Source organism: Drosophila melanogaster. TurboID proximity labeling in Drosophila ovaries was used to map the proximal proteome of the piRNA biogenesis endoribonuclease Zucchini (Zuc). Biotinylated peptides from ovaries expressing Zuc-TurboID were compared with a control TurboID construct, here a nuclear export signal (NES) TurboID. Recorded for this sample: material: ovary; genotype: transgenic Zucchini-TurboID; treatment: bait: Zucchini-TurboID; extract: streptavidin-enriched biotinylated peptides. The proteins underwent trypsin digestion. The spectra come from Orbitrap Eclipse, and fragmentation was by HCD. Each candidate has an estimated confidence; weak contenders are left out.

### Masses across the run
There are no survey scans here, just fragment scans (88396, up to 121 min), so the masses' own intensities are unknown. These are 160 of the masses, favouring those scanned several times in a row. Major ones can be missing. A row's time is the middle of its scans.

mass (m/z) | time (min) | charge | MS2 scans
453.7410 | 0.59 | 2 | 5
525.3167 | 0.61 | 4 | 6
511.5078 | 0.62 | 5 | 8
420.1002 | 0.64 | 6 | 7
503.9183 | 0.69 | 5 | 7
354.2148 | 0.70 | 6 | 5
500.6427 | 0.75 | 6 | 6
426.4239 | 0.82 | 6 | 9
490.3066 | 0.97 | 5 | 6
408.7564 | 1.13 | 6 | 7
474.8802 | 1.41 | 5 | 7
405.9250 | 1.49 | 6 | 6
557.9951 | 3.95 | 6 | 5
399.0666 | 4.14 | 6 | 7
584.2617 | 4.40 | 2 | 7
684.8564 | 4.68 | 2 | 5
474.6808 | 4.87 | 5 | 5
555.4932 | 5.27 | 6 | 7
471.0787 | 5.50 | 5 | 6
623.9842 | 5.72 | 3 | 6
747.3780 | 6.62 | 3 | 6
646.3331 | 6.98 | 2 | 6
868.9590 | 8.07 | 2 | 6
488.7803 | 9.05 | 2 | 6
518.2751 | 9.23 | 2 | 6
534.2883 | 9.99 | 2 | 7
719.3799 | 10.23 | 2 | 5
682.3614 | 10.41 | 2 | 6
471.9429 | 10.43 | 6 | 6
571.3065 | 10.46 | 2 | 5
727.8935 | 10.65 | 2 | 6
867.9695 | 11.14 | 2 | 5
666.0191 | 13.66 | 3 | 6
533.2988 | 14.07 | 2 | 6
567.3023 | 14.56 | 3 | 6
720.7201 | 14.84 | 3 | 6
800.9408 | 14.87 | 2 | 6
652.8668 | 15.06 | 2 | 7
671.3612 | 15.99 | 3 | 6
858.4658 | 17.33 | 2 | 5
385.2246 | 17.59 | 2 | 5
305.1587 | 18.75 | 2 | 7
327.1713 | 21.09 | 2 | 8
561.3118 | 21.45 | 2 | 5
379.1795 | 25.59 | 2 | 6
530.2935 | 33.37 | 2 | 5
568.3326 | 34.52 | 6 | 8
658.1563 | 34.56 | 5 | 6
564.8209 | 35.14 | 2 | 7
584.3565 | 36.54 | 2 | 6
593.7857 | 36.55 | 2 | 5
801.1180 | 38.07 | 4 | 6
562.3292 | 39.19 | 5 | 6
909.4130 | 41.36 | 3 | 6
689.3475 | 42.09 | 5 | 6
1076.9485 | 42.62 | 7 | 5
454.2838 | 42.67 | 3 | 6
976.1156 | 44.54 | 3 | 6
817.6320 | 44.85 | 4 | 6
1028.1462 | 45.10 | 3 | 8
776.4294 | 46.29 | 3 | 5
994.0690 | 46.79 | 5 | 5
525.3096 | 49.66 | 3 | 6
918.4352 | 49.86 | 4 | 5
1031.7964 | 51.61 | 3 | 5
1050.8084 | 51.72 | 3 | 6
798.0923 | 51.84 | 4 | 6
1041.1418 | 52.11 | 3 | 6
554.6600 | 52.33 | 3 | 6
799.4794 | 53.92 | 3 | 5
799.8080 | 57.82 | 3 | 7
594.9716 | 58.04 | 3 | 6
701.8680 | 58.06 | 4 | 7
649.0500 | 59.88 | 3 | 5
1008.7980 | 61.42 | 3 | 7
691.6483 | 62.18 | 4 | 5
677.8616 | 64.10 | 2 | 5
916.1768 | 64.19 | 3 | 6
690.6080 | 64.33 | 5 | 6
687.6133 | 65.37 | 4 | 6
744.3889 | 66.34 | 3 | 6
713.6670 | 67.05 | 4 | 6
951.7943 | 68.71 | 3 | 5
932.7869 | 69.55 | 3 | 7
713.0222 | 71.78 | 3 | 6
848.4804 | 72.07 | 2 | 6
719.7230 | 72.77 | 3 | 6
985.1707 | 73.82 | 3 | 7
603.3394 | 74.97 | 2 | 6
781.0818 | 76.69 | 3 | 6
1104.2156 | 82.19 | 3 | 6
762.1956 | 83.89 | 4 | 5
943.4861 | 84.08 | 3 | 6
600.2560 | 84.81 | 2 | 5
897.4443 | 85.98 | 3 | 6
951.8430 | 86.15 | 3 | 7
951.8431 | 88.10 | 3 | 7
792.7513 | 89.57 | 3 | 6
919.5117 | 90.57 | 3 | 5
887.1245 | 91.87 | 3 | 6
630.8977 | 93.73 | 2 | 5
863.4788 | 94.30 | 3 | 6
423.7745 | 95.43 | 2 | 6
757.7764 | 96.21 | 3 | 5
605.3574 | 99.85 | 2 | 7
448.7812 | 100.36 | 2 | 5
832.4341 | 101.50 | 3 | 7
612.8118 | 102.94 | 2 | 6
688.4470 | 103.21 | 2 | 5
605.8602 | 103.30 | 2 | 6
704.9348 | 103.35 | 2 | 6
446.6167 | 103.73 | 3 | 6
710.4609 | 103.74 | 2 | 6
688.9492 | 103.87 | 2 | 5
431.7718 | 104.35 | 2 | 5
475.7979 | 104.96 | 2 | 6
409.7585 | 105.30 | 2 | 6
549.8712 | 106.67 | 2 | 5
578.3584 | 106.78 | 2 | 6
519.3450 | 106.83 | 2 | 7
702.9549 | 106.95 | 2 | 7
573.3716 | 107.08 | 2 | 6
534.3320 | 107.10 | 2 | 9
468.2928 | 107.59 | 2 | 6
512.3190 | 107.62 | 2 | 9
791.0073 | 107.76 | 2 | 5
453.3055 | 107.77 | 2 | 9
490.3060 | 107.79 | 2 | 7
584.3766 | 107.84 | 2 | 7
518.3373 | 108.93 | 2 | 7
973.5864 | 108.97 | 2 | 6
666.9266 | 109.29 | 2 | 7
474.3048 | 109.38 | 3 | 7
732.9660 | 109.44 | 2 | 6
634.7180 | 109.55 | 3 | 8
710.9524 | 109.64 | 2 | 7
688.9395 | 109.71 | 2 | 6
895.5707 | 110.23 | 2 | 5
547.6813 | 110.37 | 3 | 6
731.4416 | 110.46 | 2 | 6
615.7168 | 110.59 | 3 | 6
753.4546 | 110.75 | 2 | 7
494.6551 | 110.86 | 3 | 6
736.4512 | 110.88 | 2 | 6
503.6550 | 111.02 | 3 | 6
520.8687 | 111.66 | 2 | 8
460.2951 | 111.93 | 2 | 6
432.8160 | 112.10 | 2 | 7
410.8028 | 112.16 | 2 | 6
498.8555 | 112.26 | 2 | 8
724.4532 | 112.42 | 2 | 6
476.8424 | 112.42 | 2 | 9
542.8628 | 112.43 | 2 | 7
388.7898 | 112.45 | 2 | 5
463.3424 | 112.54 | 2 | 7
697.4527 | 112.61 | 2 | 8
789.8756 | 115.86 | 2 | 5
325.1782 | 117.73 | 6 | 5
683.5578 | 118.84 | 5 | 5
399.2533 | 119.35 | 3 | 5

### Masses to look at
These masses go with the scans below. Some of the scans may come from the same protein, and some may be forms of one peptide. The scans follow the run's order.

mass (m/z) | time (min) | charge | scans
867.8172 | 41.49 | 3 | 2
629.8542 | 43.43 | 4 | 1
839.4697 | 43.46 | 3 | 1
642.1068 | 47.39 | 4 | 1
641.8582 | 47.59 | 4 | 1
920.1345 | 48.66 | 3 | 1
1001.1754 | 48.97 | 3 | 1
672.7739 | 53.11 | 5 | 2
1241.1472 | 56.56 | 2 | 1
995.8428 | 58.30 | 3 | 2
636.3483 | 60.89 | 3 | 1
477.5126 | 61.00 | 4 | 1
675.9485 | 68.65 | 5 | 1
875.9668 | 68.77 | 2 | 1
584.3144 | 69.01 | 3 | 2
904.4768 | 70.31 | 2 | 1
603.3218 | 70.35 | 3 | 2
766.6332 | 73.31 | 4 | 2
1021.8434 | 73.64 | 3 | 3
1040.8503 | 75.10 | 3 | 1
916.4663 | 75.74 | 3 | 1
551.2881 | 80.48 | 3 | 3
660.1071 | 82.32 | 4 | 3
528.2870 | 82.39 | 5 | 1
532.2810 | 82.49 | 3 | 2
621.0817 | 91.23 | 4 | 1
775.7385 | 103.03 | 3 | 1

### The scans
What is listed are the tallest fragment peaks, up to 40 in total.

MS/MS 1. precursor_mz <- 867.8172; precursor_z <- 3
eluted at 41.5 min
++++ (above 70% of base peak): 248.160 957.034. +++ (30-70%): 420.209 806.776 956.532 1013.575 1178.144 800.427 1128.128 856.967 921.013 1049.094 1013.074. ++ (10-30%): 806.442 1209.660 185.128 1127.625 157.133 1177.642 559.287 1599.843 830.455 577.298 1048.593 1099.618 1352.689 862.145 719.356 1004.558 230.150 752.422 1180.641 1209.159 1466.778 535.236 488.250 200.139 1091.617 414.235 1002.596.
Interpretation: LAYGTALAKIGQNNLRVVALDGDTK (prob. 99%)
Protein: transketolase (Tkt, Q9VHN7)
Ions assigned: a2 = 157.133 | b2 = 185.128 | internal AK = 200.139 | y2-H2O = 230.150 | y2 = 248.160 | y4 = 420.209 | b5-H2O = 488.250 | y5 = 535.236 | b6-H2O = 559.287 | b6 = 577.298 | y7 = 719.356 | y15^2 = 800.427 | y23^3 = 806.442 | y23^3 13C = 806.776 | y16^2 = 856.967 | parent-NH3^3 = 862.145 | y17^2 = 921.013 | y18^2 = 956.532 | y18^2 13C = 957.034 | b10 = 1002.596 | y19-NH3^2 = 1004.558 | y19^2 = 1013.074 | y19^2 13C = 1013.575 | y20^2 = 1048.593 | y20^2 13C = 1049.094 | b21^2 = 1091.617 | y22^2 = 1127.625 | y22^2 13C = 1128.128 | b23^2 = 1177.642 | b23^2 13C = 1178.144 | y23^2 = 1209.159 | y23^2 13C = 1209.660 | y15 = 1599.843

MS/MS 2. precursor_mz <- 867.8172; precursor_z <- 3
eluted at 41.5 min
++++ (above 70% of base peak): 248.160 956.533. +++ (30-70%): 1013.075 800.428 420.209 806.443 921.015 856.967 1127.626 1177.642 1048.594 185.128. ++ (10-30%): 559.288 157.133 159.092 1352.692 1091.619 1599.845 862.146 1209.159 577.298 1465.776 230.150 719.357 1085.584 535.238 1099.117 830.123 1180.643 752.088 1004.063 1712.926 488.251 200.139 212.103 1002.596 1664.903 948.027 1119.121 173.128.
The same precursor as scan 1 and at about the same time. Shared peaks include that scan's y16^2, y17^2, y18^2, y19^2, y20^2, y22^2, y23^2 and y23^3.
Interpretation: LAYGTALAKIGQNNLRVVALDGDTK (prob. 99%)
Protein: transketolase (Tkt, Q9VHN7)
Ions assigned: a2 = 157.133 | b2 = 185.128 | internal AK = 200.139 | y2-H2O = 230.150 | y2 = 248.160 | y4 = 420.209 | b5-H2O = 488.251 | y5 = 535.238 | b6-H2O = 559.288 | b6 = 577.298 | y7 = 719.357 | y22^3 = 752.088 | y15^2 = 800.428 | y23^3 = 806.443 | y24^3 = 830.123 | y16^2 = 856.967 | parent-NH3^3 = 862.146 | y17^2 = 921.015 | y18-NH3^2 = 948.027 | y18^2 = 956.533 | b10 = 1002.596 | y19-H2O^2 = 1004.063 | y19^2 = 1013.075 | y20^2 = 1048.594 | b21^2 = 1091.619 | y21^2 = 1099.117 | y22-NH3^2 = 1119.121 | y22^2 = 1127.626 | b23^2 = 1177.642 | y23^2 = 1209.159 | y15 = 1599.845 | y16 = 1712.926

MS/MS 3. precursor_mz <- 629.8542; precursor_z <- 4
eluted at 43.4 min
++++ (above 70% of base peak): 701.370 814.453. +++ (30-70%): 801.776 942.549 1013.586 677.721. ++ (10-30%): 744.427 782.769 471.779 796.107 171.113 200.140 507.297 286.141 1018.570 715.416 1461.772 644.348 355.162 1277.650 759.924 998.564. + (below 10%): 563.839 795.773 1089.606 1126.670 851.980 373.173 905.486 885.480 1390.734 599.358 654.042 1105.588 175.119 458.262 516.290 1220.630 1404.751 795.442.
Interpretation: LGDSIATRLAYGTALAKIGQNNLR (prob. 99%)
Protein: transketolase (Tkt, Q9VHN7)
Ions assigned: b2 = 171.113 | y1 = 175.119 | internal AK = 200.140 | b3 = 286.141 | b4-H2O = 355.162 | b4 = 373.173 | y8^2 = 471.779 | y9^2 = 507.297 | y4 = 516.290 | y10^2 = 563.839 | y11^2 = 599.358 | y5 = 644.348 | y18^3 = 654.042 | y19^3 = 677.721 | y6 = 701.370 | y20^3 = 715.416 | y21^3 = 744.427 | y14^2 = 759.924 | y22^3 = 782.769 | y15^2 = 795.442 | y23^3 = 801.776 | b17^2 = 851.980 | y8 = 942.549 | b10 = 998.564 | y9 = 1013.586 | y10 = 1126.670 | b14 = 1390.734

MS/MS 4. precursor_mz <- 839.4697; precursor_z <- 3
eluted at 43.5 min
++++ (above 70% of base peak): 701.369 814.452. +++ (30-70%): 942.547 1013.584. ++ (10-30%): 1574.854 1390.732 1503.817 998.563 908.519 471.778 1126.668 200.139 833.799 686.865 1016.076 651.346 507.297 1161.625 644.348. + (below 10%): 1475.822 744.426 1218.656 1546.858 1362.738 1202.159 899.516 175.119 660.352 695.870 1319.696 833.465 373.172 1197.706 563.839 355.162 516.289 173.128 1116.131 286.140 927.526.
Same neutral mass as scan 3, in a different charge state and at about the same time. Recurring here: that scan's y6, y8, y8^2, y9, y9^2, y10, y10^2 and y21^3.
Interpretation: LGDSIATRLAYGTALAKIGQNNLR (prob. 99%)
Protein: transketolase (Tkt, Q9VHN7)
Ions assigned: y1 = 175.119 | internal AK = 200.139 | b3 = 286.140 | b4-H2O = 355.162 | b4 = 373.172 | y8^2 = 471.778 | y9^2 = 507.297 | y4 = 516.289 | y10^2 = 563.839 | y5 = 644.348 | b13-H2O^2 = 651.346 | b13^2 = 660.352 | b14-H2O^2 = 686.865 | b14^2 = 695.870 | y6 = 701.369 | y21^3 = 744.426 | parent-H2O^3 = 833.465 | parent-NH3^3 = 833.799 | b18-H2O^2 = 899.516 | b18^2 = 908.519 | b9 = 927.526 | y8 = 942.547 | b10 = 998.563 | y9 = 1013.584 | y19^2 = 1016.076 | y21^2 = 1116.131 | y10 = 1126.668 | b11 = 1161.625 | y11 = 1197.706 | y23^2 = 1202.159 | b12 = 1218.656 | b13 = 1319.696 | a14 = 1362.738 | b14 = 1390.732 | a15 = 1475.822 | b15 = 1503.817 | a16 = 1546.858 | b16 = 1574.854

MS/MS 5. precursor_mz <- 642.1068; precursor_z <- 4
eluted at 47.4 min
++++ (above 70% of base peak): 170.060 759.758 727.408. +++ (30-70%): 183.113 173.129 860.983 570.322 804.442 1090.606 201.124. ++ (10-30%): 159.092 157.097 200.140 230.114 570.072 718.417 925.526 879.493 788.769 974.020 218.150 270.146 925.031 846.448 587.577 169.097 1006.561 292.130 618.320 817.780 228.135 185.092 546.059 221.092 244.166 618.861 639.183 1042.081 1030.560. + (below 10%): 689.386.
Interpretation: LSSPPAYKLGDSIATRLAYGTALAK as its M+1 isotope (prob. 90%)
Protein: transketolase (Tkt, Q9VHN7)
Ions assigned: internal SP-CO = 157.097 | internal PA = 169.097 | a2 = 173.129 | b2-H2O = 183.113 | internal SP = 185.092 | y2-H2O = 200.140 | b2 = 201.124 | y2 = 218.150 | internal YG = 221.092 | internal GTA = 230.114 | b3-H2O = 270.146 | internal AYG = 292.130 | y22^4 = 570.072 | y22^4 13C = 570.322 | y14^2 = 718.417 | y21^3 = 727.408 | y22^3 = 759.758 | y23^3 = 788.769 | y16^2 = 804.442 | y24^3 = 817.780 | y17^2 = 860.983 | y18^2 = 925.031 | y18^2 13C = 925.526 | y19^2 = 1006.561 | y20^2 = 1042.081 | y21^2 = 1090.606

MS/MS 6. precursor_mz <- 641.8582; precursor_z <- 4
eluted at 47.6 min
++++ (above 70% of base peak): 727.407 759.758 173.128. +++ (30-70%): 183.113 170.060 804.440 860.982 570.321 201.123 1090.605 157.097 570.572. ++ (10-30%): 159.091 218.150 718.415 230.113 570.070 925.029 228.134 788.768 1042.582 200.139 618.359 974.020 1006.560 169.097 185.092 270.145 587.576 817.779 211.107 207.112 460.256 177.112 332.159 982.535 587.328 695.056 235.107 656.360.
Interpretation: LSSPPAYKLGDSIATRLAYGTALAK (prob. 99%)
Protein: transketolase (Tkt, Q9VHN7)
Ions assigned: internal SP-CO = 157.097 | internal PA = 169.097 | a2 = 173.128 | b2-H2O = 183.113 | internal SP = 185.092 | y2-H2O = 200.139 | b2 = 201.123 | internal AY-CO = 207.112 | y2 = 218.150 | internal GTA = 230.113 | internal AY = 235.107 | b3-H2O = 270.145 | internal PAY = 332.159 | internal PAYK = 460.256 | y22^4 = 570.070 | y22^4 13C = 570.321 | y22^4 13C2 = 570.572 | y12^2 = 618.359 | y20^3 = 695.056 | y14^2 = 718.415 | y21^3 = 727.407 | y22^3 = 759.758 | y23^3 = 788.768 | y16^2 = 804.440 | y24^3 = 817.779 | y17^2 = 860.982 | y18^2 = 925.029 | y19^2 = 1006.560 | y21^2 = 1090.605

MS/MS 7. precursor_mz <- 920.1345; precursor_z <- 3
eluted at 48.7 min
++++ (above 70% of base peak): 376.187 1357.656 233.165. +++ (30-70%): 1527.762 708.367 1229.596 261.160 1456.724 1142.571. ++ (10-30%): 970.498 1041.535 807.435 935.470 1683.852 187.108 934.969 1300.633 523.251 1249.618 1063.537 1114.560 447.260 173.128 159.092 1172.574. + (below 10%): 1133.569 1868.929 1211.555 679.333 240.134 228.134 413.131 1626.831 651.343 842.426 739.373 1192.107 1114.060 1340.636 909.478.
Interpretation: FIDVGTGSLGQGVAVGAGMAYVGKNFDK (prob. 99%)
Protein: transketolase (Tkt, Q9VHN7)
Ions assigned: internal GVA = 228.134 | a2 = 233.165 | b2 = 261.160 | b3 = 376.187 | y4 = 523.251 | y5 = 651.343 | y13^2 = 679.333 | y6 = 708.367 | y7 = 807.435 | y17^2 = 842.426 | y19^2 = 934.969 | y19^2 13C = 935.470 | y8 = 970.498 | y9 = 1041.535 | y22^2 = 1063.537 | y23^2 = 1114.060 | b12-H2O = 1114.560 | y24-H2O^2 = 1133.569 | y24^2 = 1142.571 | y10 = 1172.574 | y25^2 = 1192.107 | y11 = 1229.596 | y26^2 = 1249.618 | y12 = 1300.633 | y13-NH3 = 1340.636 | y13 = 1357.656 | y14 = 1456.724 | y15 = 1527.762 | y16 = 1626.831 | y17 = 1683.852 | y19 = 1868.929

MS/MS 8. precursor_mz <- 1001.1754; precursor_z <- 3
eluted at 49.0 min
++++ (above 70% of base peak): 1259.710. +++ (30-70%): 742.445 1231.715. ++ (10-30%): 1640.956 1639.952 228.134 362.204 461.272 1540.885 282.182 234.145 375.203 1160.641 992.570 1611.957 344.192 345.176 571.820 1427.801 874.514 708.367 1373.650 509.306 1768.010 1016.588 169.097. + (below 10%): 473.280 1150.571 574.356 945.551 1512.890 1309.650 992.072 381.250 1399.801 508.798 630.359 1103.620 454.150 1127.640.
Interpretation: LNFIDVGTGSLGQGVAVGAGM(ox)AYVGKNFDK (prob. 60%)
Protein: transketolase (Tkt, Q9VHN7), if the peptide is right
Ions assigned: b2 = 228.134 | b3 = 375.203 | y6 = 708.367 | y24^2 = 1150.571 | y13-CH4SO = 1309.650 | y13 = 1373.650
Likely interfering peptide: RYALVSAIAASGVPALVQSK/2 at m/z 1001.08, with y2 = 234.145 | y3 = 362.204 | y4 = 461.272 | y5 = 574.356 | y7 = 742.445 | b8 = 874.514 | b9 = 945.551 | b10 = 1016.588 | b11 = 1103.620 | y12 = 1127.640 | b12 = 1160.641 | b13 = 1259.710 | b15 = 1427.801 | b16 = 1540.885 | b17 = 1639.952 | b18 = 1768.010

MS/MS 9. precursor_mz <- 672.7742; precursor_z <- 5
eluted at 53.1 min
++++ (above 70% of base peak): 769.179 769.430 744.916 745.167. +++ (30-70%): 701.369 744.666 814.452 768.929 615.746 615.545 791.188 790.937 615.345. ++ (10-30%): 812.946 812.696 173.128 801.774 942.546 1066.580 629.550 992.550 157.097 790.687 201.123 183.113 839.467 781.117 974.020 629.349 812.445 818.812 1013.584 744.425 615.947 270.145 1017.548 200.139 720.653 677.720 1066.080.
Against scan 6, this peptide measures about 795.43 Da heavier. Recurring here: scan 6's b2. Shifted by that mass, divided by the ion's charge: scan 6's y2 to 1013.584 (y9 here), y21^3 to 992.550 (y28^3 here).
Interpretation: LSSPPAYKLGDSIATRLAYGTALAKIGQNNLR (prob. 90%)
Protein: transketolase (Tkt, Q9VHN7)
Ions assigned: a2 = 173.128 | b2-H2O = 183.113 | b2 = 201.123 | b3-H2O = 270.145 | y29^5 = 615.345 | y29^5 13C = 615.545 | y29^5 13C2 = 615.746 | y29^5 13C3 = 615.947 | y19^3 = 677.720 | y6 = 701.369 | y21^3 = 744.425 | y23^3 = 801.774 | y7 = 814.452 | y24^3 = 839.467 | y8 = 942.546 | y28^3 = 992.550 | y9 = 1013.584

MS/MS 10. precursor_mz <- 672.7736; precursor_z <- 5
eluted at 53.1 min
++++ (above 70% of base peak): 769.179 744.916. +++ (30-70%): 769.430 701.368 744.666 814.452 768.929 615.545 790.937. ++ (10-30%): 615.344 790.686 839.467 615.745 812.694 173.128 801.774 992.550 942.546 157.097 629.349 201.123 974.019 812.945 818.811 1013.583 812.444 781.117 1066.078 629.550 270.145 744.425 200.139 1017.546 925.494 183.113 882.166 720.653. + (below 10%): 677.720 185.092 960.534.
Same precursor as scan 9 and at about the same time. The peaks in common include scan 9's y8, y9, y19^3, y21^3, y23^3, y24^3, y28^3 and y29^5.
Interpretation: LSSPPAYKLGDSIATRLAYGTALAKIGQNNLR (prob. 90%)
Protein: transketolase (Tkt, Q9VHN7)
Ions assigned: a2 = 173.128 | b2-H2O = 183.113 | b2 = 201.123 | b3-H2O = 270.145 | y29^5 = 615.344 | y29^5 13C = 615.545 | y29^5 13C2 = 615.745 | y19^3 = 677.720 | y6 = 701.368 | y21^3 = 744.425 | y23^3 = 801.774 | y7 = 814.452 | y24^3 = 839.467 | y25^3 = 882.166 | y8 = 942.546 | y28^3 = 992.550 | y9 = 1013.583

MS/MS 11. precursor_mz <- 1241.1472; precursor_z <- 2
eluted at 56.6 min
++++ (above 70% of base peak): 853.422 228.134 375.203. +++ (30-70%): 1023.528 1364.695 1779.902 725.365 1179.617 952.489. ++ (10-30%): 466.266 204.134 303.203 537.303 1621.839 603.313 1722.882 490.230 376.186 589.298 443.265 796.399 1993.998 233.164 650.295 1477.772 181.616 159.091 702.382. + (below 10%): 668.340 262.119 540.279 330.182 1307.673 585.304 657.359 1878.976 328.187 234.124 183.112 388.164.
Interpretation: LNFIDVGTGSLGQGVAVGAGMAYVGK (prob. 99%)
Protein: transketolase (Tkt, Q9VHN7)
Ions assigned: y2 = 204.134 | b2 = 228.134 | internal NF-CO = 234.124 | internal NF = 262.119 | y3 = 303.203 | internal IDV = 328.187 | b3 = 375.203 | internal FID = 376.186 | y4 = 466.266 | internal NFID = 490.230 | y5 = 537.303 | b5-H2O = 585.304 | b5 = 603.313 | y6 = 668.340 | b6 = 702.382 | y7 = 725.365 | y8 = 796.399 | y9 = 853.422 | y10 = 952.489 | y11 = 1023.528 | y13 = 1179.617 | y14 = 1307.673 | y15 = 1364.695 | y16 = 1477.772 | y18 = 1621.839 | y19 = 1722.882 | y20 = 1779.902 | y21 = 1878.976 | y22 = 1993.998

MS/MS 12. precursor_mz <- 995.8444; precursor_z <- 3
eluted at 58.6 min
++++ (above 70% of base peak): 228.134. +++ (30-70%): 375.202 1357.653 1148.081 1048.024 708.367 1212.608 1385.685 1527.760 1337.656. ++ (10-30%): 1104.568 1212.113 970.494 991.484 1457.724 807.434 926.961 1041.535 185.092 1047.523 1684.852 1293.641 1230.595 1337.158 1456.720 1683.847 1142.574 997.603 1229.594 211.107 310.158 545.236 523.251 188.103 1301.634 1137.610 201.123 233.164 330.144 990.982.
Against scan 7, the neutral mass is about 227.13 Da heavier. Recurring here: that scan's y8, y9, y11, y13, y14, y15, y17 and y24^2.
Interpretation: LNFIDVGTGSLGQGVAVGAGMAYVGKNFDK (prob. 90%)
Protein: transketolase (Tkt, Q9VHN7)
Ions assigned: internal SL = 201.123 | b2-NH3 = 211.107 | b2 = 228.134 | b3 = 375.202 | y4 = 523.251 | y6 = 708.367 | y7 = 807.434 | y8 = 970.494 | y9 = 1041.535 | y24^2 = 1142.574 | y11 = 1229.594 | y11 13C = 1230.595 | y13 = 1357.653 | y14 = 1456.720 | y14 13C = 1457.724 | y15 = 1527.760 | y17 = 1683.847 | y17 13C = 1684.852

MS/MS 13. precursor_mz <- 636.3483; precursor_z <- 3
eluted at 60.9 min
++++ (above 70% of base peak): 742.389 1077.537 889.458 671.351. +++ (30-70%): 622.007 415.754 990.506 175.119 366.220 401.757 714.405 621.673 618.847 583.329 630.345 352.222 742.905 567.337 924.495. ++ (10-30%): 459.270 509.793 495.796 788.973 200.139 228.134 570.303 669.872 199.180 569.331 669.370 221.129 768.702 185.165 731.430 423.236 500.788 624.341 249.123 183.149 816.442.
Interpretation: RRTVAFVSTFATFFTR (prob. 99%)
Protein: transketolase (Tkt, Q9VHN7)
Ions assigned: y1 = 175.119 | internal TF-CO = 221.129 | internal TF = 249.123 | b6^2 = 366.220 | b7^2 = 415.754 | y3 = 423.236 | b8^2 = 459.270 | b9-H2O^2 = 500.788 | b9^2 = 509.793 | b5-NH3 = 567.337 | y4 = 570.303 | b10^2 = 583.329 | b11^2 = 618.847 | parent-H2O^3 = 630.345 | b12^2 = 669.370 | b12^2 13C = 669.872 | y5 = 671.351 | b6-NH3 = 714.405 | b6 = 731.430 | y6 = 742.389 | b13^2 = 742.905 | b14^2 = 816.442 | y7 = 889.458 | y8 = 990.506 | y9 = 1077.537

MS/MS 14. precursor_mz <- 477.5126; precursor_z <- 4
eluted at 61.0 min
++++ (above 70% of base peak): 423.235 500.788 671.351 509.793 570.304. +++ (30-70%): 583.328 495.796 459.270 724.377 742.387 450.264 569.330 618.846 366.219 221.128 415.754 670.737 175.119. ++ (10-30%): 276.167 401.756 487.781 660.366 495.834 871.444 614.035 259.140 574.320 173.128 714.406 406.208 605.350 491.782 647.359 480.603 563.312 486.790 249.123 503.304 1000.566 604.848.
The same neutral mass as scan 13, at another charge and at about the same time. The peaks in common include that scan's b9^2, b10^2, b11^2, y1, y3, y4, y5 and y6.
Interpretation: RRTVAFVSTFATFFTR (prob. 99%)
Protein: transketolase (Tkt, Q9VHN7)
Ions assigned: y1 = 175.119 | internal TF-CO = 221.128 | internal TF = 249.123 | y2-NH3 = 259.140 | y2 = 276.167 | b6^2 = 366.219 | y3-NH3 = 406.208 | b7^2 = 415.754 | y3 = 423.235 | b8-H2O^2 = 450.264 | b8^2 = 459.270 | b9-H2O^2 = 500.788 | b9^2 = 509.793 | y4 = 570.304 | b10-H2O^2 = 574.320 | b10^2 = 583.328 | b11^2 = 618.846 | b12-H2O^2 = 660.366 | y5 = 671.351 | b6-NH3 = 714.406 | y6-H2O = 724.377 | y6 = 742.387 | y7-H2O = 871.444 | b9-H2O = 1000.566

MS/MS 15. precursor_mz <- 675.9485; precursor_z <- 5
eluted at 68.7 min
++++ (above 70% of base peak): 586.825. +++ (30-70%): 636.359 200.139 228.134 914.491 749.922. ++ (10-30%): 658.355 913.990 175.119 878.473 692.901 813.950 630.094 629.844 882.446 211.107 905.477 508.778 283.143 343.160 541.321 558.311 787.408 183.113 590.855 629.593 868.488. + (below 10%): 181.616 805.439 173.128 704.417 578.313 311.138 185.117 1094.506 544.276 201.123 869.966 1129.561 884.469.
Interpretation: NLDPQRYIEC(cam)FIAEQNLVGVAVGAAC(cam)RRR (prob. 90%)
Protein: transketolase (Tkt, Q9VHN7)
Ions assigned: y1 = 175.119 | a2 = 200.139 | b2-NH3 = 211.107 | b2 = 228.134 | b3 = 343.160 | y9^2 = 508.778 | internal AC(cam)RR = 544.276 | y10^2 = 558.311 | y11-NH3^2 = 578.313 | y11^2 = 586.825 | y12^2 = 636.359 | y13^2 = 692.901 | y14^2 = 749.922 | internal PQRYIE = 787.408 | y15-NH3^2 = 805.439 | y15^2 = 813.950 | y16-NH3^2 = 869.966 | y16^2 = 878.473 | y17-NH3^2 = 905.477 | y17^2 = 913.990 | y17^2 13C = 914.491 | b9 = 1129.561

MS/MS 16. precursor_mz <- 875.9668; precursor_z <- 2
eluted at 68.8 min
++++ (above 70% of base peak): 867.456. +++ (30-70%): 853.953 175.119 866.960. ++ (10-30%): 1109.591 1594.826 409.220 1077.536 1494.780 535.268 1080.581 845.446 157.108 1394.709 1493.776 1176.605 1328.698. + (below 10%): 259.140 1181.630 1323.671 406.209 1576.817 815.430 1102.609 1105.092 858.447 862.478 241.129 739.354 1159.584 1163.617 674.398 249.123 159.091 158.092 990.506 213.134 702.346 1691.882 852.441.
Compared with scan 13, this peptide measures about 156.10 Da lighter. Recurring here: scan 13's y1, y8 and y9.
Interpretation: RTVAFVSTFATFFTR (prob. 99%)
Protein: transketolase (Tkt, Q9VHN7)
Ions assigned: y1-H2O = 157.108 | y1-NH3 = 158.092 | y1 = 175.119 | b2-NH3 = 241.129 | internal TF = 249.123 | y2-NH3 = 259.140 | y3-NH3 = 406.209 | b6 = 674.398 | b8-NH3 = 845.446 | b8 = 862.478 | parent-H2O^2 = 866.960 | parent-NH3^2 = 867.456 | y8 = 990.506 | y9 = 1077.536 | b10 = 1080.581 | y10-NH3 = 1159.584 | b11-H2O = 1163.617 | y10 = 1176.605 | b11 = 1181.630 | y11 = 1323.671 | b12 = 1328.698 | y12 = 1394.709 | y13 = 1493.776 | y13 13C = 1494.780 | b14 = 1576.817 | y14 = 1594.826

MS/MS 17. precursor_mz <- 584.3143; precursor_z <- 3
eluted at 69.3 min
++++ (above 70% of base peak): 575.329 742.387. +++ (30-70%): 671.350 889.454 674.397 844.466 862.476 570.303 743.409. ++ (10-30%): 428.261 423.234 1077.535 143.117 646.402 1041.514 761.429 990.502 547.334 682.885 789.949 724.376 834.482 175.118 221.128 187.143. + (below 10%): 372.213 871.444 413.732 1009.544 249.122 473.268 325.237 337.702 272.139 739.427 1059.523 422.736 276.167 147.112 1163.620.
The same neutral mass as scan 16, at another charge. Recurring here: that scan's b6, b8, y1, y8 and y9.
Interpretation: RTVAFVSTFATFFTR (prob. 99%)
Protein: transketolase (Tkt, Q9VHN7)
Ions assigned: y1 = 175.118 | internal TF-CO = 221.128 | internal TF = 249.122 | y2 = 276.167 | b6^2 = 337.702 | b7-H2O^2 = 372.213 | b8-H2O^2 = 422.736 | y3 = 423.234 | b4 = 428.261 | a5 = 547.334 | y4 = 570.303 | b5 = 575.329 | a6 = 646.402 | y5 = 671.350 | b6 = 674.397 | y6-H2O = 724.376 | y6 = 742.387 | b7 = 761.429 | a8 = 834.482 | b8-H2O = 844.466 | b8 = 862.476 | y7-H2O = 871.444 | y7 = 889.454 | y8 = 990.502 | b9 = 1009.544 | y9-H2O = 1059.523 | y9 = 1077.535 | b11-H2O = 1163.620

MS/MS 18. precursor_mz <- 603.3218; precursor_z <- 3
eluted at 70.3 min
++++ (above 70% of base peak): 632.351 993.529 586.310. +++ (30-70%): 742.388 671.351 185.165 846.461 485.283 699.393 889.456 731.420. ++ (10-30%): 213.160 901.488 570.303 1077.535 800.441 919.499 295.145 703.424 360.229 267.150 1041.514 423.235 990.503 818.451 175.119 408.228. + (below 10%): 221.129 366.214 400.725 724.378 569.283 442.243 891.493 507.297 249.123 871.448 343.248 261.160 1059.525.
Compared with scan 17, the neutral mass is about 57.02 Da heavier. Shared peaks include scan 17's y1, y3, y4, y5, y6, y7, y8 and y9. Shifted by that mass, divided by the ion's charge: scan 17's b4 to 485.283, b5 to 632.351, b6 to 731.420, b6^2 to 366.214, b7 to 818.451.
Interpretation: (cam)-RTVAFVSTFATFFTR (prob. 50%)
Protein: transketolase (Tkt, Q9VHN7), if the peptide is right
Ions assigned: y1 = 175.119 | internal TF-CO = 221.129 | internal TF = 249.123 | internal FF-CO = 267.150 | internal FF = 295.145 | b6^2 = 366.214 | b7-H2O^2 = 400.725 | y3 = 423.235 | b4 = 485.283 | y4 = 570.303 | b5 = 632.351 | y5 = 671.351 | a6 = 703.424 | y6-H2O = 724.378 | b6 = 731.420 | y6 = 742.388 | b7-H2O = 800.441 | b7 = 818.451 | y7-H2O = 871.448 | y7 = 889.456 | b8-H2O = 901.488 | b8 = 919.499 | y8 = 990.503 | y9-H2O = 1059.525 | y9 = 1077.535

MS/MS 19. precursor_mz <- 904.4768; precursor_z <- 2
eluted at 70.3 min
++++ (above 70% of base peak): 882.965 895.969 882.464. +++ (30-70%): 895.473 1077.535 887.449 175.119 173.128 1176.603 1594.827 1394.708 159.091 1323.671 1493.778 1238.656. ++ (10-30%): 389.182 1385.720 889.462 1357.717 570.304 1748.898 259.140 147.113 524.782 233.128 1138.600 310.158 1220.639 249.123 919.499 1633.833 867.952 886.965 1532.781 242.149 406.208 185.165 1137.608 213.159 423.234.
Against scan 17, this peptide measures about 57.02 Da heavier. The peaks in common include scan 17's y1, y3, y4, y7 and y9. Shifted by that mass: scan 17's b8 to 919.499.
Interpretation: (cam)-RTVAFVSTFATFFTR (prob. 90%)
Protein: transketolase (Tkt, Q9VHN7)
Ions assigned: y1 = 175.119 | internal TF = 249.123 | y2-NH3 = 259.140 | y3-NH3 = 406.208 | y3 = 423.234 | b9-H2O^2 = 524.782 | y4 = 570.304 | y7 = 889.462 | parent-H2O^2 = 895.473 | parent-NH3^2 = 895.969 | b8 = 919.499 | y9 = 1077.535 | b10 = 1137.608 | y10 = 1176.603 | b11-H2O = 1220.639 | b11 = 1238.656 | y11 = 1323.671 | a12 = 1357.717 | b12 = 1385.720 | y12 = 1394.708 | y13 = 1493.778 | b13 = 1532.781 | y14 = 1594.827 | b14 = 1633.833

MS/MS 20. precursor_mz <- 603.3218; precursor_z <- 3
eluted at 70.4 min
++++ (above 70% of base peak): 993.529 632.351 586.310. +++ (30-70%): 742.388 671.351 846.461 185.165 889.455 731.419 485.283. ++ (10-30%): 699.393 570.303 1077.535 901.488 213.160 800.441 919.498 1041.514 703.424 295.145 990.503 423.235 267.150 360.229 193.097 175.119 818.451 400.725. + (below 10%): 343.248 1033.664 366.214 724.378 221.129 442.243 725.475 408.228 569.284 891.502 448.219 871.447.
Interpretation: (cam)-RTVAFVSTFATFFTR (prob. 50%)
Protein: transketolase (Tkt, Q9VHN7), if the peptide is right
Ions assigned: y1 = 175.119 | internal FF-CO = 267.150 | internal FF = 295.145 | b6^2 = 366.214 | b7-H2O^2 = 400.725 | y3 = 423.235 | b4 = 485.283 | y4 = 570.303 | b5 = 632.351 | y5 = 671.351 | a6 = 703.424 | y6-H2O = 724.378 | b6 = 731.419 | y6 = 742.388 | b7-H2O = 800.441 | b7 = 818.451 | y7-H2O = 871.447 | y7 = 889.455 | a8 = 891.502 | b8-H2O = 901.488 | b8 = 919.498 | y8 = 990.503 | y9 = 1077.535

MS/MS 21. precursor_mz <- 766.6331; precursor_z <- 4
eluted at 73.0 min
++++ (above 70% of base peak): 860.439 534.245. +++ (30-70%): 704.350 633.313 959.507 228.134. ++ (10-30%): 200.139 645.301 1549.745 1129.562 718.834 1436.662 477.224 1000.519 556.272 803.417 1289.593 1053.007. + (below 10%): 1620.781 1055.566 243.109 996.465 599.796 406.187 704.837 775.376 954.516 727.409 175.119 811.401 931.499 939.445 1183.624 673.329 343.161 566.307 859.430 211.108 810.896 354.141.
Relative to scan 15, this peptide measures about 312.20 Da lighter. The peaks in common include that scan's b2, b3, b9 and y1.
Interpretation: NLDPQRYIEC(cam)FIAEQNLVGVAVGAAC(cam)R (prob. 99%)
Protein: transketolase (Tkt, Q9VHN7)
Ions assigned: y1 = 175.119 | a2 = 200.139 | b2-NH3 = 211.108 | b2 = 228.134 | internal QN = 243.109 | b3 = 343.161 | y3 = 406.187 | y4 = 477.224 | y5 = 534.245 | y6 = 633.313 | b10^2 = 645.301 | y7 = 704.350 | b11^2 = 718.834 | b12^2 = 775.376 | y8 = 803.417 | b13^2 = 810.896 | b13^2 13C = 811.401 | y9 = 860.439 | b15^2 = 939.445 | y10 = 959.507 | b16^2 = 996.465 | b8 = 1000.519 | b17^2 = 1053.007 | y11-NH3 = 1055.566 | b9 = 1129.562 | b10 = 1289.593 | b11 = 1436.662 | b12 = 1549.745 | b13 = 1620.781

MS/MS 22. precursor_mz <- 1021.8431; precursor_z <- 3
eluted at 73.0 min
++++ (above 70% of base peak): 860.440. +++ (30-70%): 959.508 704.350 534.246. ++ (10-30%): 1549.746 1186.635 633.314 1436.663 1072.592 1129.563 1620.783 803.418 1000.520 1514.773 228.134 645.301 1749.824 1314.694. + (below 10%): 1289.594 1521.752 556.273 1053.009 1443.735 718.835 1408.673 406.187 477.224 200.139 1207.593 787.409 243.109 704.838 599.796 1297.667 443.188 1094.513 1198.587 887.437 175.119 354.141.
The same neutral mass as scan 21, in a different charge state and at about the same time. Shared peaks include that scan's y3, y4, y5, y6, y7, y8, y9 and y10.
Interpretation: NLDPQRYIEC(cam)FIAEQNLVGVAVGAAC(cam)R (prob. 99%)
Protein: transketolase (Tkt, Q9VHN7)
Ions assigned: y1 = 175.119 | a2 = 200.139 | b2 = 228.134 | internal QN = 243.109 | y3 = 406.187 | internal AEQN = 443.188 | y4 = 477.224 | y5 = 534.246 | y6 = 633.314 | b10^2 = 645.301 | y7 = 704.350 | b11^2 = 718.835 | internal PQRYIE = 787.409 | y8 = 803.418 | y9 = 860.440 | b7 = 887.437 | y10 = 959.508 | b8 = 1000.520 | b17^2 = 1053.009 | y11 = 1072.592 | b9 = 1129.563 | y12 = 1186.635 | b21-NH3^2 = 1207.593 | b10 = 1289.594 | y13-NH3 = 1297.667 | y13 = 1314.694 | a11 = 1408.673 | b11 = 1436.663 | y14 = 1443.735 | y15 = 1514.773 | a12 = 1521.752 | b12 = 1549.746 | b13 = 1620.783 | b14 = 1749.824

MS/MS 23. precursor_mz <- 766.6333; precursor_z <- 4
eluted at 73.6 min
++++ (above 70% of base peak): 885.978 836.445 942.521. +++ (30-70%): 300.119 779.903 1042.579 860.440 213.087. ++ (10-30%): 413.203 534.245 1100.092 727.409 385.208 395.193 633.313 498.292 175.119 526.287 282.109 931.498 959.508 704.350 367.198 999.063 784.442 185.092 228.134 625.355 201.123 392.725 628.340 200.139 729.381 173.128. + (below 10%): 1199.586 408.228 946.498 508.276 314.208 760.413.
Same precursor as scan 21. The peaks in common include scan 21's b2, y1, y5, y6, y7, y9 and y10.
Interpretation: NLDPQRYIEC(cam)FIAEQNLVGVAVGAAC(cam)R (prob. 90%)
Protein: transketolase (Tkt, Q9VHN7)
Ions assigned: y1 = 175.119 | a2 = 200.139 | b2 = 228.134 | y5 = 534.245 | y6 = 633.313 | y7 = 704.350 | y9 = 860.440 | y10 = 959.508

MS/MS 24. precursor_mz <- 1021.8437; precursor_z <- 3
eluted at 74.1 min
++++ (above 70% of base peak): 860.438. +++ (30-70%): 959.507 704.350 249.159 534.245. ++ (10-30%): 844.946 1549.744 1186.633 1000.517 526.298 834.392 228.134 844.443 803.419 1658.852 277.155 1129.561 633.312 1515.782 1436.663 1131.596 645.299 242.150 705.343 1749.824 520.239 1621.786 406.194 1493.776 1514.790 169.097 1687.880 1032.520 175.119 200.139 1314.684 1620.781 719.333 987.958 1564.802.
The same precursor as scan 22. Shared peaks include that scan's y5, y6, y7, y8, y9, y10, y12 and y13.
Interpretation: NLDPQRYIEC(cam)FIAEQNLVGVAVGAAC(cam)R (prob. 99%)
Protein: transketolase (Tkt, Q9VHN7)
Ions assigned: y1 = 175.119 | a2 = 200.139 | b2 = 228.134 | internal YI-CO = 249.159 | internal YI = 277.155 | internal YIE = 406.194 | y5 = 534.245 | y6 = 633.312 | b10^2 = 645.299 | y7 = 704.350 | y8 = 803.419 | y9 = 860.438 | y10 = 959.507 | b16-NH3^2 = 987.958 | b8 = 1000.517 | b9 = 1129.561 | y12 = 1186.633 | y13 = 1314.684 | b11 = 1436.663 | b12 = 1549.744 | b13 = 1620.781 | b13 13C = 1621.786 | b14 = 1749.824

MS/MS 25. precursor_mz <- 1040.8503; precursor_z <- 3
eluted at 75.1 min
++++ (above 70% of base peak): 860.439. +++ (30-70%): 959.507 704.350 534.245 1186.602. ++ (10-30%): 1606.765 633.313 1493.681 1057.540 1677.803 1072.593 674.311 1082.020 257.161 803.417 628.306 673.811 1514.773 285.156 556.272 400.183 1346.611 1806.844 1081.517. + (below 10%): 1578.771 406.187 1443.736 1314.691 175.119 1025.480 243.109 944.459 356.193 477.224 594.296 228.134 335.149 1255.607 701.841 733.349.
Compared with scan 24, the neutral mass is about 57.02 Da heavier. Shared peaks include scan 24's y1, y5, y6, y7, y8, y9, y10 and y13. Moved by the same mass, divided by the ion's charge: that scan's b2 to 285.156, b8 to 1057.540, b10^2 to 673.811, b11 to 1493.681, b12 to 1606.765.
Interpretation: (cam)-NLDPQRYIEC(cam)FIAEQNLVGVAVGAAC(cam)R (prob. 70%)
Protein: transketolase (Tkt, Q9VHN7), if the peptide is right
Ions assigned: y1 = 175.119 | internal NL = 228.134 | internal QN = 243.109 | a2 = 257.161 | b2 = 285.156 | y2 = 335.149 | internal QNL = 356.193 | b3 = 400.183 | y3 = 406.187 | y4 = 477.224 | y5 = 534.245 | y6 = 633.313 | b10^2 = 673.811 | b10^2 13C = 674.311 | y7 = 704.350 | y8 = 803.417 | y9 = 860.439 | b7 = 944.459 | y10 = 959.507 | b8 = 1057.540 | y11 = 1072.593 | b17^2 = 1081.517 | b17^2 13C = 1082.020 | y13 = 1314.691 | b10 = 1346.611 | y14 = 1443.736 | b11 = 1493.681 | y15 = 1514.773 | a12 = 1578.771 | b12 = 1606.765 | b13 = 1677.803 | b14 = 1806.844

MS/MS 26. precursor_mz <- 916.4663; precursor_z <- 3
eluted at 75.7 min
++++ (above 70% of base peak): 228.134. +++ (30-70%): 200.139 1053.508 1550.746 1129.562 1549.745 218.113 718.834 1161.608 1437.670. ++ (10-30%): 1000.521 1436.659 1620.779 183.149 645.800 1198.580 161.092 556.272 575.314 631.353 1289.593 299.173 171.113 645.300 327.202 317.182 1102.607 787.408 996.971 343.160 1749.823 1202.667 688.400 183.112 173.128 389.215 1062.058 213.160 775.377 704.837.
Relative to scan 21, the neutral mass is about 316.13 Da lighter. The peaks in common include scan 21's b9, b10, b10^2, b11, b11^2, b12, b12^2 and b13. Moved by the same mass: scan 21's y4 to 161.092 (y2 here), y5 to 218.113 (y3 here), y6 to 317.182 (y4 here).
Interpretation: NLDPQRYIEC(cam)FIAEQNLVGVAVGAA (prob. 99%)
Protein: transketolase (Tkt, Q9VHN7)
Ions assigned: y2 = 161.092 | internal VA = 171.113 | a2 = 200.139 | internal LV = 213.160 | y3 = 218.113 | b2 = 228.134 | y4-H2O = 299.173 | y4 = 317.182 | internal NLV = 327.202 | b3 = 343.160 | b10^2 = 645.300 | b10^2 13C = 645.800 | b11^2 = 718.834 | b12^2 = 775.377 | internal PQRYIE = 787.408 | b8 = 1000.521 | b9 = 1129.562 | b10 = 1289.593 | b11 = 1436.659 | b11 13C = 1437.670 | b12 = 1549.745 | b12 13C = 1550.746 | b13 = 1620.779 | b14 = 1749.823

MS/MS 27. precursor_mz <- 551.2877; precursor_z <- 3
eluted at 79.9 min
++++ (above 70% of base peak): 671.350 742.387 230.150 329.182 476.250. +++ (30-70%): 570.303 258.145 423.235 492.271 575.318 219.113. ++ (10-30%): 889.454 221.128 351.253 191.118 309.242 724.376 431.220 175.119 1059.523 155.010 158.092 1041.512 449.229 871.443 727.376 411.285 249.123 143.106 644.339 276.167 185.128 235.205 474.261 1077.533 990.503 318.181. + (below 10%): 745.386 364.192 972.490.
Relative to scan 16, this peptide measures about 99.08 Da lighter. Shared peaks include scan 16's y1, y8 and y9. Shifted by that mass: that scan's b6 to 575.318 (b5 here).
Interpretation: (cam)-TVAFVSTFATFFTR (prob. 75%)
Protein: transketolase (Tkt, Q9VHN7), if the peptide is right
Ions assigned: y1-NH3 = 158.092 | y1 = 175.119 | internal AF-CO = 191.118 | internal AF = 219.113 | internal TF-CO = 221.128 | a2 = 230.150 | internal TF = 249.123 | b2 = 258.145 | y2 = 276.167 | internal VAF = 318.181 | b3 = 329.182 | y3 = 423.235 | b4 = 476.250 | y4 = 570.303 | b5 = 575.318 | b6-H2O = 644.339 | y5 = 671.350 | y6-H2O = 724.376 | y6 = 742.387 | b7-H2O = 745.386 | y7-H2O = 871.443 | y7 = 889.454 | y8-H2O = 972.490 | y8 = 990.503 | y9-H2O = 1059.523 | y9 = 1077.533

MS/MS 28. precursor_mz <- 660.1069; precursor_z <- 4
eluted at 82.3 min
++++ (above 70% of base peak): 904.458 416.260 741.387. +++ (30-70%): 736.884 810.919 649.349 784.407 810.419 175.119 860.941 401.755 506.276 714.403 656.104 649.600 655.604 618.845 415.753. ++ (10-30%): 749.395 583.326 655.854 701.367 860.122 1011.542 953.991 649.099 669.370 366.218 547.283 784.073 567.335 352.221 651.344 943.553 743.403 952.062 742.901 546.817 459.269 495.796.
Relative to scan 13, the neutral mass is about 730.38 Da heavier. Recurring here: scan 13's b6^2, b7^2, b8^2, b10^2, b11^2, b12^2, b13^2 and y1.
Interpretation: RRTVAFVSTFATFFTRAFDQIR (prob. 99%)
Protein: transketolase (Tkt, Q9VHN7)
Ions assigned: y1 = 175.119 | b6^2 = 366.218 | b7^2 = 415.753 | y3 = 416.260 | b8^2 = 459.269 | b5-NH3 = 567.335 | b10^2 = 583.326 | b11^2 = 618.845 | parent-H2O^4 = 655.604 | parent-NH3^4 = 655.854 | parent-NH3^4 13C = 656.104 | b12^2 = 669.370 | y11^2 = 701.367 | b6-NH3 = 714.403 | y12^2 = 736.884 | b19^3 = 741.387 | b13^2 = 742.901 | b13^2 13C = 743.403 | y6 = 749.395 | b20^3 = 784.073 | b20^3 13C = 784.407 | y13^2 = 810.419 | y13^2 13C = 810.919 | y14^2 = 860.941 | y15^2 = 904.458 | y16^2 = 953.991

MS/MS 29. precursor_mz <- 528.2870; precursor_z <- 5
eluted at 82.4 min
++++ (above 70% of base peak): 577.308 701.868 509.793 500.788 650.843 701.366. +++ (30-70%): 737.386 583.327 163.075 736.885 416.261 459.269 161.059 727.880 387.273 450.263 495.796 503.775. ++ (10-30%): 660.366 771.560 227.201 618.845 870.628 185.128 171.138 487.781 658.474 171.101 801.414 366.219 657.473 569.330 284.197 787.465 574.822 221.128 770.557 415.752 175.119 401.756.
Same neutral mass as scan 28, in a different charge state and at about the same time. The peaks in common include that scan's b7^2, b8^2, b10^2, b11^2, y1, y3, y11^2 and y12^2.
Interpretation: RRTVAFVSTFATFFTRAFDQIR (prob. 99%)
Protein: transketolase (Tkt, Q9VHN7)
Ions assigned: y1 = 175.119 | b6^2 = 366.219 | b7^2 = 415.752 | y3 = 416.261 | b8-H2O^2 = 450.263 | b8^2 = 459.269 | b9-H2O^2 = 500.788 | y8^2 = 503.775 | b9^2 = 509.793 | y9^2 = 577.308 | b10^2 = 583.327 | b11^2 = 618.845 | y10^2 = 650.843 | b12-H2O^2 = 660.366 | y11^2 = 701.366 | y11^2 13C = 701.868 | y12-H2O^2 = 727.880 | y12^2 = 736.885 | y12^2 13C = 737.386 | y13-H2O^2 = 801.414

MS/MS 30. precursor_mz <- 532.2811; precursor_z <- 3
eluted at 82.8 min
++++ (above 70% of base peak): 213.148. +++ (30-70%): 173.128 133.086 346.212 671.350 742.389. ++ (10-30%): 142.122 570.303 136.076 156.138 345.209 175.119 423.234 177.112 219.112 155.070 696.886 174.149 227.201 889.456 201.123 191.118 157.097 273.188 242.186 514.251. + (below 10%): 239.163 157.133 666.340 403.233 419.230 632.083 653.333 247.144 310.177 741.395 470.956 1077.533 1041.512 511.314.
Against scan 17, the neutral mass is about 156.10 Da lighter. Recurring here: scan 17's y1, y3, y4, y5, y6, y7 and y9. Shifted by that mass: scan 17's b5 to 419.230 (b4 here).
Interpretation: TVAFVSTFATFFTR (prob. 99%)
Protein: transketolase (Tkt, Q9VHN7)
Ions assigned: a2 = 173.128 | y1 = 175.119 | b2 = 201.123 | b4 = 419.230 | y3 = 423.234 | y4 = 570.303 | y5 = 671.350 | y6 = 742.389 | y7 = 889.456 | y9 = 1077.533

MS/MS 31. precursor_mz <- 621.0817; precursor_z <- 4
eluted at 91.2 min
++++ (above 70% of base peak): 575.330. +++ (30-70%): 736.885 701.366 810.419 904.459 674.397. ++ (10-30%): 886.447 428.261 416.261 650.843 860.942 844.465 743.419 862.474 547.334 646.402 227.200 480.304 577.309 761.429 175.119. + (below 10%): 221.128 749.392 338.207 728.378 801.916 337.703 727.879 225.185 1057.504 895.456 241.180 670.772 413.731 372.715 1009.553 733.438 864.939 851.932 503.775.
Against scan 28, this peptide measures about 156.10 Da lighter. Recurring here: that scan's y1, y3, y6, y11^2, y12^2, y13^2, y14^2 and y15^2. Moved by the same mass, divided by the ion's charge: that scan's b7^2 to 337.703 (b6^2 here).
Interpretation: RTVAFVSTFATFFTRAFDQIR (prob. 99%)
Protein: transketolase (Tkt, Q9VHN7)
Ions assigned: y1 = 175.119 | b6^2 = 337.703 | y3 = 416.261 | b4 = 428.261 | y8^2 = 503.775 | a5 = 547.334 | b5 = 575.330 | y9^2 = 577.309 | a6 = 646.402 | y10^2 = 650.843 | b6 = 674.397 | y11^2 = 701.366 | y12-H2O^2 = 727.879 | y12-NH3^2 = 728.378 | a7 = 733.438 | y12^2 = 736.885 | b7-H2O = 743.419 | y6 = 749.392 | b7 = 761.429 | y13^2 = 810.419 | b8-H2O = 844.465 | y14-H2O^2 = 851.932 | y14^2 = 860.942 | b8 = 862.474 | y15-H2O^2 = 895.456 | y15^2 = 904.459 | b9 = 1009.553

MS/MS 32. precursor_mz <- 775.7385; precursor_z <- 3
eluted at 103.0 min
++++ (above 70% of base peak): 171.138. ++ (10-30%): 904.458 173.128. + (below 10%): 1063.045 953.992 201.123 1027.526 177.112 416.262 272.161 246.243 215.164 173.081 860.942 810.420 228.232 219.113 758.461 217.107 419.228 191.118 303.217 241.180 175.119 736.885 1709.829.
Against scan 31, the neutral mass is about 156.10 Da lighter. The peaks in common include scan 31's y1, y3, y12^2, y13^2, y14^2 and y15^2. Shifted by that mass: scan 31's b4 to 272.161 (b3 here), b5 to 419.228 (b4 here).
Interpretation: TVAFVSTFATFFTRAFDQIR (prob. 90%)
Protein: transketolase (Tkt, Q9VHN7)
Ions assigned: a2 = 173.128 | y1 = 175.119 | b2 = 201.123 | b3 = 272.161 | y3 = 416.262 | b4 = 419.228 | y12^2 = 736.885 | y13^2 = 810.420 | y14^2 = 860.942 | y15^2 = 904.458 | y16^2 = 953.992 | y17^2 = 1027.526 | y18^2 = 1063.045

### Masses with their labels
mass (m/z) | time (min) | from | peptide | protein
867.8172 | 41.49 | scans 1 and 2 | LAYGTALAKIGQNNLRVVALDGDTK | Tkt
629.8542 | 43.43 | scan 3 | LGDSIATRLAYGTALAKIGQNNLR | Tkt
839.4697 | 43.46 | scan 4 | LGDSIATRLAYGTALAKIGQNNLR | Tkt
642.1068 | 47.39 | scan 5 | LSSPPAYKLGDSIATRLAYGTALAK as its M+1 isotope | Tkt
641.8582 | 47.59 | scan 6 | LSSPPAYKLGDSIATRLAYGTALAK | Tkt
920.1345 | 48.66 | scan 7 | FIDVGTGSLGQGVAVGAGMAYVGKNFDK | Tkt
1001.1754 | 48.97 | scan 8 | LNFIDVGTGSLGQGVAVGAGM(ox)AYVGKNFDK (uncertain) | Tkt, if the peptide is right
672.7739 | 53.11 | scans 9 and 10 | LSSPPAYKLGDSIATRLAYGTALAKIGQNNLR | Tkt
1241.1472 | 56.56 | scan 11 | LNFIDVGTGSLGQGVAVGAGMAYVGK | Tkt
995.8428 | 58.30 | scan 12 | LNFIDVGTGSLGQGVAVGAGMAYVGKNFDK | Tkt
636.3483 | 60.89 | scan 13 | RRTVAFVSTFATFFTR | Tkt
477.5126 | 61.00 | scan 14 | RRTVAFVSTFATFFTR | Tkt
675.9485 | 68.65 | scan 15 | NLDPQRYIEC(cam)FIAEQNLVGVAVGAAC(cam)RRR | Tkt
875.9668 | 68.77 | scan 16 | RTVAFVSTFATFFTR | Tkt
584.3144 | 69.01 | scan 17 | RTVAFVSTFATFFTR | Tkt
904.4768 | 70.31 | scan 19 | (cam)-RTVAFVSTFATFFTR | Tkt
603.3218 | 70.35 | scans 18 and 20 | (cam)-RTVAFVSTFATFFTR (uncertain) | Tkt, if the peptide is right
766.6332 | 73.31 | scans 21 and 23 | NLDPQRYIEC(cam)FIAEQNLVGVAVGAAC(cam)R | Tkt
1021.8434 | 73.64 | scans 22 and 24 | NLDPQRYIEC(cam)FIAEQNLVGVAVGAAC(cam)R | Tkt
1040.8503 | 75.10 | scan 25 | (cam)-NLDPQRYIEC(cam)FIAEQNLVGVAVGAAC(cam)R (uncertain) | Tkt, if the peptide is right
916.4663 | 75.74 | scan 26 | NLDPQRYIEC(cam)FIAEQNLVGVAVGAA | Tkt
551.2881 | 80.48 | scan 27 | (cam)-TVAFVSTFATFFTR (uncertain) | Tkt, if the peptide is right
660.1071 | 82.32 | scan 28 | RRTVAFVSTFATFFTRAFDQIR | Tkt
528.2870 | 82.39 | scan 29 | RRTVAFVSTFATFFTRAFDQIR | Tkt
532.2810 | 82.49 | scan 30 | TVAFVSTFATFFTR | Tkt
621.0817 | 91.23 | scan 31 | RTVAFVSTFATFFTRAFDQIR | Tkt
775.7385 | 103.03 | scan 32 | TVAFVSTFATFFTRAFDQIR | Tkt

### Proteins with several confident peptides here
- Scans 1, 2, 3, 4, 5, 6, 7, 9, 10, 11, 12, 13, 14, 15, 16, 17, 19, 21, 22, 23, 24, 26, 28, 29, 30, 31 and 32: 16 peptides of transketolase (Tkt, Q9VHN7). These scans cover residues 114-143, 307-347 and 357-405 of its 626 residues. Scans 8, 18, 20, 25 and 27 may belong here too.